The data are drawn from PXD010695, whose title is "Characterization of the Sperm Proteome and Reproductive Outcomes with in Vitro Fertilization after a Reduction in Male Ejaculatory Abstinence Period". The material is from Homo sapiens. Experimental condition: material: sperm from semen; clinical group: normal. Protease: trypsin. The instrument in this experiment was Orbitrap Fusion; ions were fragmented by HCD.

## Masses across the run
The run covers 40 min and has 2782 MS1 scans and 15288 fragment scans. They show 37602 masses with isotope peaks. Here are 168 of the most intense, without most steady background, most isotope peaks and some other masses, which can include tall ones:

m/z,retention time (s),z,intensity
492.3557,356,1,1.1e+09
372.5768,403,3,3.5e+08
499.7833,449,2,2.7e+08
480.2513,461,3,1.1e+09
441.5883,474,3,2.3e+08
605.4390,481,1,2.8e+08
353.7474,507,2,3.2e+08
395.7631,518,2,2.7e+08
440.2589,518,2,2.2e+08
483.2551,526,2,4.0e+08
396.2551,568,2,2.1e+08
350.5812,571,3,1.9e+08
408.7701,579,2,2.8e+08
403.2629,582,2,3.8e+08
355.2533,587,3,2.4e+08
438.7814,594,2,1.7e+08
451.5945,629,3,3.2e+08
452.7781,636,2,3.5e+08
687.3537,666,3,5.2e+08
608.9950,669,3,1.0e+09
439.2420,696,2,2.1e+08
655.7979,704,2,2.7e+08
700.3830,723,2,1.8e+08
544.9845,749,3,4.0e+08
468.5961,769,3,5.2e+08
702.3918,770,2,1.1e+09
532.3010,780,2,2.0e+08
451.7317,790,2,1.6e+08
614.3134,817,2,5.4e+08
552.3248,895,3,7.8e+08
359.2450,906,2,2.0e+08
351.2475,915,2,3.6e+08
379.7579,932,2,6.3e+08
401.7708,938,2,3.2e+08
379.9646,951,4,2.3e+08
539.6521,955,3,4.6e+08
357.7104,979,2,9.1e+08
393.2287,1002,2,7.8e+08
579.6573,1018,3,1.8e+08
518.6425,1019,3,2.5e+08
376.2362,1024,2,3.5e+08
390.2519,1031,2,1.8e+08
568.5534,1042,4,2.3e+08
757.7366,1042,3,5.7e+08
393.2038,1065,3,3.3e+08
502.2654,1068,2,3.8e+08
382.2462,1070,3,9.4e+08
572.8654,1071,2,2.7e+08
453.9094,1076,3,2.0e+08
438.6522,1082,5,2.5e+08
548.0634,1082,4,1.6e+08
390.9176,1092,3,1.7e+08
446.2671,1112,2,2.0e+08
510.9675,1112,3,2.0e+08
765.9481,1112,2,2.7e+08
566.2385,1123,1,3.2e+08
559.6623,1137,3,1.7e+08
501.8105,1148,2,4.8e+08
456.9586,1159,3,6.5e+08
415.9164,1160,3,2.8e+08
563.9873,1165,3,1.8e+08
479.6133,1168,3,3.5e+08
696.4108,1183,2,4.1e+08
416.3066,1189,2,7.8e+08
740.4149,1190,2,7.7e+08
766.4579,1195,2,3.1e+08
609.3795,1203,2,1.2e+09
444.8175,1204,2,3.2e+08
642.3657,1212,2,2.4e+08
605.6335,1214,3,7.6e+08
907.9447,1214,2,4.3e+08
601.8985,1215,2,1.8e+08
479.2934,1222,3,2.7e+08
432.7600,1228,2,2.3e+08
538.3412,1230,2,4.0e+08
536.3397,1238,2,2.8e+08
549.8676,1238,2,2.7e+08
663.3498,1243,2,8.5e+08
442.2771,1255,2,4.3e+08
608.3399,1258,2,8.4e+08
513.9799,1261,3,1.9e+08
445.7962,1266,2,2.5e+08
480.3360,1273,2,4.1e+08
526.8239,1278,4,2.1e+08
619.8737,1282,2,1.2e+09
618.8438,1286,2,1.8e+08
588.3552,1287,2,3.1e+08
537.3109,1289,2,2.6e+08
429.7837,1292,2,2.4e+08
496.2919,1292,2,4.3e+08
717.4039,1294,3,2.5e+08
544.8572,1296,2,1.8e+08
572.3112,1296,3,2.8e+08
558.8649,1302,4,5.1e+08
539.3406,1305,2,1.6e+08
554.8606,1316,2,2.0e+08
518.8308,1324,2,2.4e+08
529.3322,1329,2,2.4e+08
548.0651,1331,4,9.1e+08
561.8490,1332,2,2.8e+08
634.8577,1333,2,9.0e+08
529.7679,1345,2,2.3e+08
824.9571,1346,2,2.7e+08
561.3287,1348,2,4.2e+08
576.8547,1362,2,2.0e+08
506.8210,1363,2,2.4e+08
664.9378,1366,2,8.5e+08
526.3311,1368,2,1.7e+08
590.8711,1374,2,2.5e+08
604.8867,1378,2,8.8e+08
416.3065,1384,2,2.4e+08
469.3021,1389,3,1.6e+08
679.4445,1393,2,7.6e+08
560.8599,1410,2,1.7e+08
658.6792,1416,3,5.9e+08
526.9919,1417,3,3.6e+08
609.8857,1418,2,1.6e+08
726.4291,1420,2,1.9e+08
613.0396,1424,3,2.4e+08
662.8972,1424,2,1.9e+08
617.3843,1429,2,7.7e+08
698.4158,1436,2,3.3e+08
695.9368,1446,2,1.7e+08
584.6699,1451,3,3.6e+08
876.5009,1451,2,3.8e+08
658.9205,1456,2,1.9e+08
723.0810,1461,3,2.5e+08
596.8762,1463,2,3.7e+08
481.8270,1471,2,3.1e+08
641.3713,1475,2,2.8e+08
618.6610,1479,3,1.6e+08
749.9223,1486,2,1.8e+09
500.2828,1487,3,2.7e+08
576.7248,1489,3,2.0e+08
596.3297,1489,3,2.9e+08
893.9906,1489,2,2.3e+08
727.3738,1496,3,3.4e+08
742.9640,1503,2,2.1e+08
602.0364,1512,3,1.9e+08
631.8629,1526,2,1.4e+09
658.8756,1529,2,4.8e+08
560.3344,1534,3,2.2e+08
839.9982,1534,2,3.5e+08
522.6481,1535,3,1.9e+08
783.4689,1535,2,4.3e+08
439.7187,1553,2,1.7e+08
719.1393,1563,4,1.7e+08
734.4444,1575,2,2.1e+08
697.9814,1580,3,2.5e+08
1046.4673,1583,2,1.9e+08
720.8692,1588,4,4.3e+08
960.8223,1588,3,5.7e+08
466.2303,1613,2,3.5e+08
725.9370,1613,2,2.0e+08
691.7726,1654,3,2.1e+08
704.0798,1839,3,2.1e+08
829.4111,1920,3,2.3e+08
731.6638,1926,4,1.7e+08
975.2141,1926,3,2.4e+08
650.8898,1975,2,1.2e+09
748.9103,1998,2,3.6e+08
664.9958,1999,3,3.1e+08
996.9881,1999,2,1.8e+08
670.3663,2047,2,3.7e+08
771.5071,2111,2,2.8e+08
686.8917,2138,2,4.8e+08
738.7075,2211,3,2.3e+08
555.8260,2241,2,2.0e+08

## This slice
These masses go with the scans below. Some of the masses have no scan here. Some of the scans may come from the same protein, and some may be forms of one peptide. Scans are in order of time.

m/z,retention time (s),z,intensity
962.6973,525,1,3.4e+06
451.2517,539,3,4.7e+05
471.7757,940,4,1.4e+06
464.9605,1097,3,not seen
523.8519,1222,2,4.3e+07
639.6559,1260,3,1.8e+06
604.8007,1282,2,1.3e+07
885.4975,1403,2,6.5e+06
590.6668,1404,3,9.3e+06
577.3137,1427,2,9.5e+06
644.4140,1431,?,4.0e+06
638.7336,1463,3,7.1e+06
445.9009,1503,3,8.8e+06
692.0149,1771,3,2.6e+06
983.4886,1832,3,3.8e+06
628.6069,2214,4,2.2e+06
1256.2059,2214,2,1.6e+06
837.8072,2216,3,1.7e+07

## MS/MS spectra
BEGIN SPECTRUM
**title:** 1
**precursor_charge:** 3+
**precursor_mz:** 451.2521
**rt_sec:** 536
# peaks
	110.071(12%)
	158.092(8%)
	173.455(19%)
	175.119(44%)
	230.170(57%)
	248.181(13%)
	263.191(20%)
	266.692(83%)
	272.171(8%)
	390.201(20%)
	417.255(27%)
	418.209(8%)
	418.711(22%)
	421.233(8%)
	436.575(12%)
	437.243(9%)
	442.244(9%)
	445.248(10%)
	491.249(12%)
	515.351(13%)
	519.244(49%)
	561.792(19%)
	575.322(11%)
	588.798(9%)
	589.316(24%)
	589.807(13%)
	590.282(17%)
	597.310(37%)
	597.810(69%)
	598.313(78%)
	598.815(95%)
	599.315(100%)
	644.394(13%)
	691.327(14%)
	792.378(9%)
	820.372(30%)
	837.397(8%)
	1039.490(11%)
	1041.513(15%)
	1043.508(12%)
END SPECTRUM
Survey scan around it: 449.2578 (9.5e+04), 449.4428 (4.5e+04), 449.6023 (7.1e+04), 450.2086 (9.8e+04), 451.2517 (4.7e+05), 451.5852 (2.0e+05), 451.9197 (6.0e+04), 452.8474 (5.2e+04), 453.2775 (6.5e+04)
What each peak is: {"158.092": "y1-NH3", "175.119": "y1", "230.170": "whole tag", "266.692": "y2++", "390.201": "b1", "417.255": "y5++", "445.248": "p-H2O+++", "491.249": "a2", "515.351": "y2-NH3", "519.244": "b2", "589.316": "b6++", "590.282": "b3", "644.394": "y3-NH3", "691.327": "b4", "792.378": "a5", "820.372": "b5"}
Proposed sequence: [+229.1629]-C[+57.0215]EATEK[+229.1629]R
Est. probability: 0.99
From: Axonemal dynein light intermediate polypeptide 1 (DNALI1, O14645)

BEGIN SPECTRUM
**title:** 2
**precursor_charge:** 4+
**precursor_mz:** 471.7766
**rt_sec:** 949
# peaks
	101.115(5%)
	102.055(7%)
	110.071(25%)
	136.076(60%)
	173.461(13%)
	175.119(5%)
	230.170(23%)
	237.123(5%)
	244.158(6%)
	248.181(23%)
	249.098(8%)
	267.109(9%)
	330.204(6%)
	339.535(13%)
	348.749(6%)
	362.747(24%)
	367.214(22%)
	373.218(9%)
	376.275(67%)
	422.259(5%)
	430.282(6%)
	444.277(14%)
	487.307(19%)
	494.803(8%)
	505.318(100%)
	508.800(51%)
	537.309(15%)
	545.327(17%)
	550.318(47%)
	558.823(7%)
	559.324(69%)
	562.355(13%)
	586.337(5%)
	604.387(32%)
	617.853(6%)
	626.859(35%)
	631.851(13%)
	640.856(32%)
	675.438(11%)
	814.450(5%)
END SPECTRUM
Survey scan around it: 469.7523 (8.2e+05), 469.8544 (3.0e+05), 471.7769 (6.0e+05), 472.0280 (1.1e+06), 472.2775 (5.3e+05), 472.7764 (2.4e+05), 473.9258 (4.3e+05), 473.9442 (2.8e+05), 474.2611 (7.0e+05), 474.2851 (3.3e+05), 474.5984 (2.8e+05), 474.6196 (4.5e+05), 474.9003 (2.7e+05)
What each peak is: {"102.055": "imm(E)", "110.071": "imm(H)", "136.076": "imm(Y)", "230.170": "whole tag", "244.158": "y2-H2O++", "339.535": "b4+++", "362.747": "b2++", "373.218": "b5+++", "376.275": "y1", "444.277": "b3++", "487.307": "y2-H2O", "505.318": "y2", "508.800": "b4++", "550.318": "b5-H2O++", "559.324": "b5++", "604.387": "y3", "631.851": "b6-H2O++", "640.856": "b6++"}
Proposed sequence: [+229.1629]-K[+229.1629]HYETYVEK[+229.1629]
Est. probability: 0.99
From: Dynein axonemal heavy chain 12 (DNAH12, Q6ZR08)

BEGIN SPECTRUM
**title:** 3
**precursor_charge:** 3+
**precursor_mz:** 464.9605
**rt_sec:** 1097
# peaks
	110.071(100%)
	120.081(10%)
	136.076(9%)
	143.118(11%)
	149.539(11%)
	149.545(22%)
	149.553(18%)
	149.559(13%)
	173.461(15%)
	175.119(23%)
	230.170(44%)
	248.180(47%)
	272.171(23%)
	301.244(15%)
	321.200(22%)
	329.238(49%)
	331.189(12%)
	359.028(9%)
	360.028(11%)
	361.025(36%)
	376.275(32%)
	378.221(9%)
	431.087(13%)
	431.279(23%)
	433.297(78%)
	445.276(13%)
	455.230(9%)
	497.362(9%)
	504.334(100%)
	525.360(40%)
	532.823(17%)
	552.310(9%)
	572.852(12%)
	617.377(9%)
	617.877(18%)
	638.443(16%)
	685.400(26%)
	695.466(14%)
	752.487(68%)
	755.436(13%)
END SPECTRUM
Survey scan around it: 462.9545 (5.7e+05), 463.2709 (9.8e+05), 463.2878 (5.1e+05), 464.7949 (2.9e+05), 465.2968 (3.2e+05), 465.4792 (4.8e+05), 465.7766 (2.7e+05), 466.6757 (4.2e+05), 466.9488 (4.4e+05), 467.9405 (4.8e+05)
What each peak is: {"110.071": "imm(H)", "230.170": "whole tag", "301.244": "a1", "321.200": "y4++", "329.238": "b1", "376.275": "y1", "378.221": "y6++", "433.297": "y2", "445.276": "b7++", "497.362": "a3", "504.334": "y3", "525.360": "b3", "532.823": "y9++", "638.443": "b4", "695.466": "b5", "752.487": "b6", "755.436": "y6"}
Proposed sequence: [+229.1629]-VPVIGGHAGK[+229.1629]
Est. probability: 0.99
From: Malate dehydrogenase, mitochondrial (MDH2, P40926)

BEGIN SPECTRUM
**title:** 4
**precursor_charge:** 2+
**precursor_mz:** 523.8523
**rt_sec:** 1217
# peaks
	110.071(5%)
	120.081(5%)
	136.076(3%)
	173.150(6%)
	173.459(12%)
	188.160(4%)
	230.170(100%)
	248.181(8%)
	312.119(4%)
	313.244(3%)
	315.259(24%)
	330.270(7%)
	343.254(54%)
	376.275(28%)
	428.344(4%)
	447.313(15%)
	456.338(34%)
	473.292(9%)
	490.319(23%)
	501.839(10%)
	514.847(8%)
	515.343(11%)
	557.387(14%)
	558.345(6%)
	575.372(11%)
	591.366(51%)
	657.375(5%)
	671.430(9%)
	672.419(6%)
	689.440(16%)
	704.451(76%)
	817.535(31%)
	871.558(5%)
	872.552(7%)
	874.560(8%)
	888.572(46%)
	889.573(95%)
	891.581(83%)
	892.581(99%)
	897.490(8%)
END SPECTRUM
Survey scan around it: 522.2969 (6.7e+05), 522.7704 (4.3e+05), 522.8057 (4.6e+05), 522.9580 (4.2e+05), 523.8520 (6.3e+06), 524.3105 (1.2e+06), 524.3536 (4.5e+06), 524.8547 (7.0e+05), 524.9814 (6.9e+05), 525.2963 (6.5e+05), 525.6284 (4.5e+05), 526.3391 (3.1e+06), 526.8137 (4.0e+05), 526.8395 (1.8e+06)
What each peak is: {"120.081": "imm(F)", "230.170": "whole tag", "315.259": "a1", "343.254": "b1", "428.344": "a2", "456.338": "b2", "514.847": "p-H2O++", "515.343": "p-NH3++", "591.366": "y5", "704.451": "y6"}
Proposed sequence: [+229.1629]-ILVLGFR
Est. probability: 0.70
Other candidates: other 0.30
From: Neutral alpha-glucosidase C (GANC, Q8TET4), if the peptide is right

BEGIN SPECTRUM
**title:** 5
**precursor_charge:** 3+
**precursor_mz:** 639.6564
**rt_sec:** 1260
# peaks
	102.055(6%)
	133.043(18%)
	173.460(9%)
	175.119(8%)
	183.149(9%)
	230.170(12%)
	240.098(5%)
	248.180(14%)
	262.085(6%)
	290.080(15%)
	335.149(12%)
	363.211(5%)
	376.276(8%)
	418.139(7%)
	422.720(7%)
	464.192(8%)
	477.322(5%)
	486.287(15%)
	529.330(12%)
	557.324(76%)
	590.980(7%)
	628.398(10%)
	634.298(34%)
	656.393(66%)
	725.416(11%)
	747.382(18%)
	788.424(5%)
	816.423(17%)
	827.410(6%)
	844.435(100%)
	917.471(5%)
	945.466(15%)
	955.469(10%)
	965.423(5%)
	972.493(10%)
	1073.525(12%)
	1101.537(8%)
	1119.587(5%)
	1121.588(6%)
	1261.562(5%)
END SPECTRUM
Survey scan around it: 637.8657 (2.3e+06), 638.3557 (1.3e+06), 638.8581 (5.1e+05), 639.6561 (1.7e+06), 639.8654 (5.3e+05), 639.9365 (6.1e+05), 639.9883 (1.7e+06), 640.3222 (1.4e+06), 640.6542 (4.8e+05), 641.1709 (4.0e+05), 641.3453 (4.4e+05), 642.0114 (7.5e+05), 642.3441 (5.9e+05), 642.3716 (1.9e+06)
What each peak is: {"102.055": "imm(E)", "133.043": "imm(C(cam))", "175.119": "y1", "230.170": "whole tag", "262.085": "internal-C[+57.0215]E-CO", "290.080": "internal-C[+57.0215]E", "335.149": "y2", "418.139": "internal-C[+57.0215]EQ", "422.720": "y7++", "464.192": "y3", "486.287": "b4", "529.330": "a5", "557.324": "b5", "628.398": "a6", "634.298": "y5", "656.393": "b6", "747.382": "y6", "788.424": "a7", "816.423": "b7", "827.410": "y7-NH3", "844.435": "y7", "917.471": "a8", "945.466": "b8", "955.469": "y8-NH3", "972.493": "y8", "1073.525": "b9", "1101.537": "y9", "1261.562": "y10"}
Proposed sequence: [+229.1629]-AAGGAVC[+57.0215]EQPLGLEC[+57.0215]R
Est. probability: 0.99
From: Mucin-5B (MUC5B, Q9HC84)

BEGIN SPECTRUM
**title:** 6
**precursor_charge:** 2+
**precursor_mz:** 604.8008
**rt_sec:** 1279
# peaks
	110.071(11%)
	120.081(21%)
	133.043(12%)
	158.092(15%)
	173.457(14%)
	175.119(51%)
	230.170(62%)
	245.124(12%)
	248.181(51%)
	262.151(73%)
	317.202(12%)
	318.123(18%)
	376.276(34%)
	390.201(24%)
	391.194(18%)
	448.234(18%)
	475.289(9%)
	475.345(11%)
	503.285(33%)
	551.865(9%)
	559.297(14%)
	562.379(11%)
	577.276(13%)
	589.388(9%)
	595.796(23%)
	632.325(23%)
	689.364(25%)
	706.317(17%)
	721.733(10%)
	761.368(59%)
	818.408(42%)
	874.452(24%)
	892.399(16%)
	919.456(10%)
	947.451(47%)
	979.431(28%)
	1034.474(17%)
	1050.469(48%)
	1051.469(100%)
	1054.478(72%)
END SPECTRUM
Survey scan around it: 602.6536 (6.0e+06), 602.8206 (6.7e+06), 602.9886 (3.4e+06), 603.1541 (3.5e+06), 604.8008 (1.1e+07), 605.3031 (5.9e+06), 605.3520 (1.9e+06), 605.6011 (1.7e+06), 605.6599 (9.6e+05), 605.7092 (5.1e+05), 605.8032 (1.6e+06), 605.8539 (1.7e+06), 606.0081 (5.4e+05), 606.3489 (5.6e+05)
What each peak is: {"133.043": "imm(C(cam))", "158.092": "y1-NH3", "175.119": "y1", "230.170": "whole tag", "317.202": "b1", "318.123": "y2-NH3", "448.234": "y3", "475.289": "a2", "503.285": "b2", "577.276": "y4", "595.796": "p-H2O++", "632.325": "b3", "706.317": "y5", "761.368": "b4", "874.452": "b5", "892.399": "y6", "1034.474": "b6"}
Proposed sequence: [+229.1629]-SWEEIC[+57.0215]R
Est. probability: 0.98
From: Dynein axonemal heavy chain 12 (DNAH12, Q6ZR08)

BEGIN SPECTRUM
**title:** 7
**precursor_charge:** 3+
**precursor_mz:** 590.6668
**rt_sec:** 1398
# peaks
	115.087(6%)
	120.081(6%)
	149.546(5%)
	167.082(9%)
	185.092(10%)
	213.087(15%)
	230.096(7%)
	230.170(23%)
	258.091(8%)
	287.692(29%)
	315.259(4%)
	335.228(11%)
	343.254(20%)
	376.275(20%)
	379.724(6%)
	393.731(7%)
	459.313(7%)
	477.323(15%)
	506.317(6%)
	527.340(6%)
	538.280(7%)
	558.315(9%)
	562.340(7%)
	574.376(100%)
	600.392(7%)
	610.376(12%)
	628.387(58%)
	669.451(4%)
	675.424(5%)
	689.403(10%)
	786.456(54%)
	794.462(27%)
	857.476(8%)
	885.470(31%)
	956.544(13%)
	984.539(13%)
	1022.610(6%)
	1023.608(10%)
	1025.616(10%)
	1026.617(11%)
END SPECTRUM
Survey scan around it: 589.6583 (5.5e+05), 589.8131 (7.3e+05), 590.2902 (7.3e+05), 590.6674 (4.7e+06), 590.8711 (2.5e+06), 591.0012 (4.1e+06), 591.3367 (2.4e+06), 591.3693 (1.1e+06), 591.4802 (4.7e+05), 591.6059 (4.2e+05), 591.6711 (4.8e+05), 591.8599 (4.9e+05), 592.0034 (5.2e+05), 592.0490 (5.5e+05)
What each peak is: {"167.082": "internal-PS-H2O", "185.092": "internal-PS", "213.087": "internal-PD", "230.096": "internal-PC[+57.0215]-CO", "230.170": "whole tag", "258.091": "internal-PC[+57.0215]", "287.692": "y3++", "315.259": "a1", "343.254": "b1", "376.275": "y1", "393.731": "y5++", "459.313": "y2-H2O", "477.323": "y2", "527.340": "b3", "574.376": "y3", "600.392": "a4", "610.376": "b4-H2O", "628.387": "b4", "689.403": "y4", "786.456": "y5", "857.476": "a6", "885.470": "b6", "956.544": "a7", "984.539": "b7"}
Proposed sequence: [+229.1629]-LPSTPC[+57.0215]VPDPTK[+229.1629]
Est. probability: 0.99
From: Axonemal dynein light intermediate polypeptide 1 (DNALI1, O14645)

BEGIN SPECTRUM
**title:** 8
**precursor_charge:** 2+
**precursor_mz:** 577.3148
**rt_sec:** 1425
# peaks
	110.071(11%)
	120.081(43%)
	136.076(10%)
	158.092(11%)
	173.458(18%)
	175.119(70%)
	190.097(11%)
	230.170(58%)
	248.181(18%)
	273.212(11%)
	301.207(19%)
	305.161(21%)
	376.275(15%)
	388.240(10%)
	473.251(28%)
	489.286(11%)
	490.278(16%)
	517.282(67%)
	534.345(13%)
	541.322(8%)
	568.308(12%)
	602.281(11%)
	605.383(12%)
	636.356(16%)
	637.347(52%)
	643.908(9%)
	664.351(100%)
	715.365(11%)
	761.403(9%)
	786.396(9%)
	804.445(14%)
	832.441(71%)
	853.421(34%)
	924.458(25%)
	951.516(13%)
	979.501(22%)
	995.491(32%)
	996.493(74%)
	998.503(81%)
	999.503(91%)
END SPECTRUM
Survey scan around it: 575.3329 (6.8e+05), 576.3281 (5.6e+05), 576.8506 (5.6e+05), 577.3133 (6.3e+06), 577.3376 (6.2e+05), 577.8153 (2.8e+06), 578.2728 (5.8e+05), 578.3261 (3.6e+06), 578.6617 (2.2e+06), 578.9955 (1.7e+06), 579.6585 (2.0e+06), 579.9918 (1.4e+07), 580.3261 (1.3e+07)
What each peak is: {"120.081": "imm(F)", "158.092": "y1-NH3", "175.119": "y1", "230.170": "whole tag", "273.212": "a1", "301.207": "b1", "305.161": "y2-NH3", "388.240": "b2", "473.251": "y4-NH3", "489.286": "a3", "490.278": "y4", "517.282": "b3", "568.308": "p-H2O++", "636.356": "a4", "637.347": "y5", "664.351": "b4", "761.403": "b5", "804.445": "a6", "832.441": "b6", "853.421": "y7", "951.516": "a7", "979.501": "b7"}
Proposed sequence: [+229.1629]-ASEFPAFR
Est. probability: 0.99
From: Dynein axonemal heavy chain 12 (DNAH12, Q6ZR08)

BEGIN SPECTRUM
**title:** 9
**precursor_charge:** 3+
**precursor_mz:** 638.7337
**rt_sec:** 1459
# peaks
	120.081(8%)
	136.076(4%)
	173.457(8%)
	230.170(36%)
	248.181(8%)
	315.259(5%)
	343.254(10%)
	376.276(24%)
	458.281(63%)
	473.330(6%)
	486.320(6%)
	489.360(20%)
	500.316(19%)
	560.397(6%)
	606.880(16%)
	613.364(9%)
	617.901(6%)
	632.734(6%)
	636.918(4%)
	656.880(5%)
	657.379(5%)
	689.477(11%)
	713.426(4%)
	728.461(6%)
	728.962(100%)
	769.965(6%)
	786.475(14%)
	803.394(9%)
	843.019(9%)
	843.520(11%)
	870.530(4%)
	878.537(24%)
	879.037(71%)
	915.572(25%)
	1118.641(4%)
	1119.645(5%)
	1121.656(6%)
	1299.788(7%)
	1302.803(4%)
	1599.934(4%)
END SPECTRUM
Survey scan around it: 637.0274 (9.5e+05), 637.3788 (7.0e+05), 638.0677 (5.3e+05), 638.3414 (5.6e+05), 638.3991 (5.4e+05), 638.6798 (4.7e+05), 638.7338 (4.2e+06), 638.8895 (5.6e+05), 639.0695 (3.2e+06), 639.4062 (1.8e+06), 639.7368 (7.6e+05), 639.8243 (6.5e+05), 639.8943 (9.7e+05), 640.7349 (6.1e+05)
What each peak is: {"230.170": "whole tag", "315.259": "a1", "343.254": "b1", "376.276": "y1", "458.281": "b2", "489.360": "y2", "500.316": "b5++", "613.364": "b7++", "632.734": "p-H2O+++", "636.918": "y7++", "656.880": "b8++", "657.379": "internal-DPSK[+229.1629]", "689.477": "y4", "713.426": "b9++", "728.962": "y9++", "769.965": "b10++", "786.475": "y10++", "915.572": "y6"}
Proposed sequence: [+229.1629]-IDPSK[+229.1629]PESILK[+229.1629]
Est. probability: 0.99
From: LRP chaperone MESD (MESD, Q14696)

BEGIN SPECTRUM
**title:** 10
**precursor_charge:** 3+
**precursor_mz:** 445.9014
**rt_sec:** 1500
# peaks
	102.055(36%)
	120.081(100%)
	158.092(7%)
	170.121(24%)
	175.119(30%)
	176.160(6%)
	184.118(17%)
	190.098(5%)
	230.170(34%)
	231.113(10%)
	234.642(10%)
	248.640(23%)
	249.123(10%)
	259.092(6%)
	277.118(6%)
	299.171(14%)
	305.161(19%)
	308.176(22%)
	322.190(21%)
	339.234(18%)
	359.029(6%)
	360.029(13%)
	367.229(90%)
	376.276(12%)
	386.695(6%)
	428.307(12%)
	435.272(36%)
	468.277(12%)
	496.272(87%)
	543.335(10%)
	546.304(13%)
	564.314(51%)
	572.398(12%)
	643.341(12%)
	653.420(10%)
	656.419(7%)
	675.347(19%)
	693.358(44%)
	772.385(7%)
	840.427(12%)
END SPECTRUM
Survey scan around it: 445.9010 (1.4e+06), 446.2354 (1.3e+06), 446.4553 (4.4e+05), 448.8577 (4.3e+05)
What each peak is: {"102.055": "imm(E)", "120.081": "imm(F)", "158.092": "y1-NH3", "175.119": "y1", "184.118": "b1++", "230.170": "whole tag", "248.640": "b2++", "249.123": "internal-EF-CO", "259.092": "internal-EE", "277.118": "internal-EF", "305.161": "y2-NH3", "322.190": "y2", "339.234": "a1", "367.229": "b1", "386.695": "b4++", "435.272": "y3", "468.277": "a2", "496.272": "b2", "546.304": "y4-H2O", "564.314": "y4", "643.341": "b3", "675.347": "y5-H2O", "693.358": "y5", "772.385": "b4", "840.427": "y6"}
Proposed sequence: [+229.1629]-HEFEELFR
Est. probability: 0.99
From: Ubiquitin-like modifier-activating enzyme 7 (UBA7, P41226)

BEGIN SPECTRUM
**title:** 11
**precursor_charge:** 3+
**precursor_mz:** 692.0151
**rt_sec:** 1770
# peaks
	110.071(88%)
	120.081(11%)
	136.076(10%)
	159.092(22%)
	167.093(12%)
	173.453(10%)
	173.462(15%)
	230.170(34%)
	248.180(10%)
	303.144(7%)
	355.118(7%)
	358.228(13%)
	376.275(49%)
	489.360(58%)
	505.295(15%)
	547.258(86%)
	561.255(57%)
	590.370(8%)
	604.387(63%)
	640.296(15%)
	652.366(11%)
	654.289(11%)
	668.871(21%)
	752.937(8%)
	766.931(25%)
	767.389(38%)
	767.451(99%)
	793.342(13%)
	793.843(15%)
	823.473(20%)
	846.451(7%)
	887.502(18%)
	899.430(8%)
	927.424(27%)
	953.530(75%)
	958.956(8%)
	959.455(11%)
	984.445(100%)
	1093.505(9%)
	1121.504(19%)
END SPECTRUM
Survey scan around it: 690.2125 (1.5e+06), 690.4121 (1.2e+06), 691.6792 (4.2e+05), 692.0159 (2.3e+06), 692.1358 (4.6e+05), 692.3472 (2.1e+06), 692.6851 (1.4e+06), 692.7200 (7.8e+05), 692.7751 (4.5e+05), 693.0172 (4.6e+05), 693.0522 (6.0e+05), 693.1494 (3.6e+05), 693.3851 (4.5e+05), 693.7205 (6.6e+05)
What each peak is: {"110.071": "imm(H)", "120.081": "imm(F)", "136.076": "imm(Y)", "159.092": "imm(W)", "230.170": "whole tag", "355.118": "internal-C[+57.0215]GH", "358.228": "b1", "376.275": "y1", "489.360": "y2", "505.295": "b2", "561.255": "b7++", "604.387": "y3", "652.366": "b3", "654.289": "b8++", "767.389": "b4", "767.451": "y4", "793.342": "b10++", "793.843": "b10++ isotope", "899.430": "a5", "927.424": "b5", "953.530": "y5", "984.445": "b6", "1093.505": "a7", "1121.504": "b7"}
Proposed sequence: [+229.1629]-QFFDC[+57.0215]GHWYDLK[+229.1629]
Est. probability: 0.99
From: Dynein axonemal heavy chain 12 (DNAH12, Q6ZR08)

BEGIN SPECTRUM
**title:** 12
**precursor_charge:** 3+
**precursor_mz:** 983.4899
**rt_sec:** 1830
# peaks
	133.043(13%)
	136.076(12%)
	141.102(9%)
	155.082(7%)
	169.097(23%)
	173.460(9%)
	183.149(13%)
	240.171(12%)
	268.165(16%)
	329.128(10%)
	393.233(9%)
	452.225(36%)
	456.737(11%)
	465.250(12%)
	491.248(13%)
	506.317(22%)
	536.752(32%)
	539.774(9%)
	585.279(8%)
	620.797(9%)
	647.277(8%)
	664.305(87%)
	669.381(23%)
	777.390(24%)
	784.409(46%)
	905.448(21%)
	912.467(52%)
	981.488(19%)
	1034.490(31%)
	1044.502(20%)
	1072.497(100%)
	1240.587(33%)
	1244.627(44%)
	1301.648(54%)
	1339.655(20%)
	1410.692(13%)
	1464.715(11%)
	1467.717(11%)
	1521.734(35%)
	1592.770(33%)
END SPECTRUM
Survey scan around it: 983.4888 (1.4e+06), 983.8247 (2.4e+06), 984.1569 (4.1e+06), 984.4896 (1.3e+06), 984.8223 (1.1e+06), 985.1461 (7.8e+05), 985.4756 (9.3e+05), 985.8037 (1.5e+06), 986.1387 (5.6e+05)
What each peak is: -
Proposed sequence: not identified

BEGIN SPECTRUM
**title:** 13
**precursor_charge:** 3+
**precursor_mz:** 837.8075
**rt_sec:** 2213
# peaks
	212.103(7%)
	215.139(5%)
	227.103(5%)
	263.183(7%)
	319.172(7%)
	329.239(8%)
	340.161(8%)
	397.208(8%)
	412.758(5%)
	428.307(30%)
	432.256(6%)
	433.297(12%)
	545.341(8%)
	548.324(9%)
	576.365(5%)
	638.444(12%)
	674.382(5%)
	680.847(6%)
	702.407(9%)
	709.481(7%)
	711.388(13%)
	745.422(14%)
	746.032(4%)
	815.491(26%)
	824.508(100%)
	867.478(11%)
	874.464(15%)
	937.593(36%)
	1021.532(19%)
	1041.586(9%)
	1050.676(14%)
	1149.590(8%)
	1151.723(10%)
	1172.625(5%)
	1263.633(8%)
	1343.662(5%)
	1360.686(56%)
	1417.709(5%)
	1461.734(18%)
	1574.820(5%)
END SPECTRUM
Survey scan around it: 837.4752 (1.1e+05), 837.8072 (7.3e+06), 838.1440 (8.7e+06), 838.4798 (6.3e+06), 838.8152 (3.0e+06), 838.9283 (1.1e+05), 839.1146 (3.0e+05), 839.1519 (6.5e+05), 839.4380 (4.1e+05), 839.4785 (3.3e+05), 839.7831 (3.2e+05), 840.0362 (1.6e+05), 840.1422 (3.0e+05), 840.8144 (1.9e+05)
What each peak is: {"212.103": "internal-PN", "215.139": "internal-IT", "319.172": "y3", "329.239": "b1", "340.161": "internal-PNQ", "397.208": "internal-PLAD", "428.307": "b2", "432.256": "y4", "545.341": "y5", "638.444": "b4", "674.382": "y6", "680.847": "y12++", "709.481": "b5", "745.422": "y7", "824.508": "b6", "874.464": "y8", "937.593": "b7", "1021.532": "y9", "1050.676": "b8", "1149.590": "y10", "1151.723": "b9", "1263.633": "y11", "1343.662": "y12-NH3", "1360.686": "y12", "1461.734": "y13", "1574.820": "y14"}
Proposed sequence: [+229.1629]-VVPLADIITPNQFEAELLSGR
Est. probability: 0.99
From: Pyridoxal kinase (PDXK, O00764)

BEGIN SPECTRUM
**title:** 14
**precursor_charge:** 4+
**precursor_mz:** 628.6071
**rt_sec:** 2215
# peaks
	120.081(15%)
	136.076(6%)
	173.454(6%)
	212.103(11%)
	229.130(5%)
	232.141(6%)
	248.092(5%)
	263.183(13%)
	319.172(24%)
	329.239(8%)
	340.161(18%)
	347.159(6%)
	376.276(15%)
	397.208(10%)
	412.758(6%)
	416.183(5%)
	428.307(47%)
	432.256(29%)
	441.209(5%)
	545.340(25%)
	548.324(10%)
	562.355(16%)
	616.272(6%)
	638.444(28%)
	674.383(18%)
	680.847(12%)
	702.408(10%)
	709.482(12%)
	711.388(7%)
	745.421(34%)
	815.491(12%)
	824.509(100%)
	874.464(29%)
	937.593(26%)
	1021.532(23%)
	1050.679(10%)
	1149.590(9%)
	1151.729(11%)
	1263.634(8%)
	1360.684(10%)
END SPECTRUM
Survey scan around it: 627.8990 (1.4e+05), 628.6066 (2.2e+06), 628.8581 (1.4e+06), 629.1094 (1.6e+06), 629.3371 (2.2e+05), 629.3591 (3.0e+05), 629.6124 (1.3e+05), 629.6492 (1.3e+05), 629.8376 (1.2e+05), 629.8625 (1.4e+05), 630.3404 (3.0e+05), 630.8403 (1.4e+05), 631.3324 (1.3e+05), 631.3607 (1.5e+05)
Same neutral mass as scan 13, in a different charge state and at about the same time. Recurring here: that scan's y6, y7, y8, y9, y10, y11, y12 and y12++.
What each peak is: {"120.081": "imm(F)", "212.103": "internal-PN", "232.141": "y2", "319.172": "y3", "329.239": "b1", "340.161": "internal-PNQ", "397.208": "internal-PLAD", "428.307": "b2", "432.256": "y4", "441.209": "internal-TPNQ", "545.340": "y5", "616.272": "internal-PNQFE", "638.444": "b4", "674.383": "y6", "680.847": "y12++", "709.482": "b5", "745.421": "y7", "824.509": "b6", "874.464": "y8", "937.593": "b7", "1021.532": "y9", "1050.679": "b8", "1149.590": "y10", "1151.729": "b9", "1263.634": "y11", "1360.684": "y12"}
Proposed sequence: [+229.1629]-VVPLADIITPNQFEAELLSGR
Est. probability: 0.99
From: Pyridoxal kinase (PDXK, O00764)

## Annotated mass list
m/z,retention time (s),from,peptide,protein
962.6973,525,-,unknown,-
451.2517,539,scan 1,[+229.1629]-C[+57.0215]EATEK[+229.1629]R,DNALI1
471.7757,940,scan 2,[+229.1629]-K[+229.1629]HYETYVEK[+229.1629],DNAH12
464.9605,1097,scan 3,[+229.1629]-VPVIGGHAGK[+229.1629],MDH2
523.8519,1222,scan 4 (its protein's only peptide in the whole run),[+229.1629]-ILVLGFR (uncertain),"GANC, if the peptide is right (rests on one peptide)"
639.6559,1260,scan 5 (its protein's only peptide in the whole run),[+229.1629]-AAGGAVC[+57.0215]EQPLGLEC[+57.0215]R,MUC5B (rests on one peptide)
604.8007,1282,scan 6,[+229.1629]-SWEEIC[+57.0215]R,DNAH12
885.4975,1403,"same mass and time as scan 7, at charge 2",[+229.1629]-LPSTPC[+57.0215]VPDPTK[+229.1629],DNALI1
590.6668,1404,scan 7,[+229.1629]-LPSTPC[+57.0215]VPDPTK[+229.1629],DNALI1
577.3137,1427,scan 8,[+229.1629]-ASEFPAFR,DNAH12
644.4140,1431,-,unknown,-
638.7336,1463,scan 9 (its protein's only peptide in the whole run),[+229.1629]-IDPSK[+229.1629]PESILK[+229.1629],MESD (rests on one peptide)
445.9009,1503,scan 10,[+229.1629]-HEFEELFR,UBA7
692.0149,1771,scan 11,[+229.1629]-QFFDC[+57.0215]GHWYDLK[+229.1629],DNAH12
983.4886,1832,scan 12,unknown,-
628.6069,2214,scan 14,[+229.1629]-VVPLADIITPNQFEAELLSGR,PDXK
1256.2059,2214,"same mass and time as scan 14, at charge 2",[+229.1629]-VVPLADIITPNQFEAELLSGR,PDXK
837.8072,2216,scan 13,[+229.1629]-VVPLADIITPNQFEAELLSGR,PDXK

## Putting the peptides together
- Scans 1 and 7: 2 peptides of Axonemal dynein light intermediate polypeptide 1 (DNALI1, O14645). These scans cover residues 52-63 and 214-220 of its 258 residues.
- Scans 2, 6, 8 and 11: 4 peptides of Dynein axonemal heavy chain 12 (DNAH12, Q6ZR08). These scans cover residues 409-417, 1981-1992 and 2393-2407 of its 3092 residues.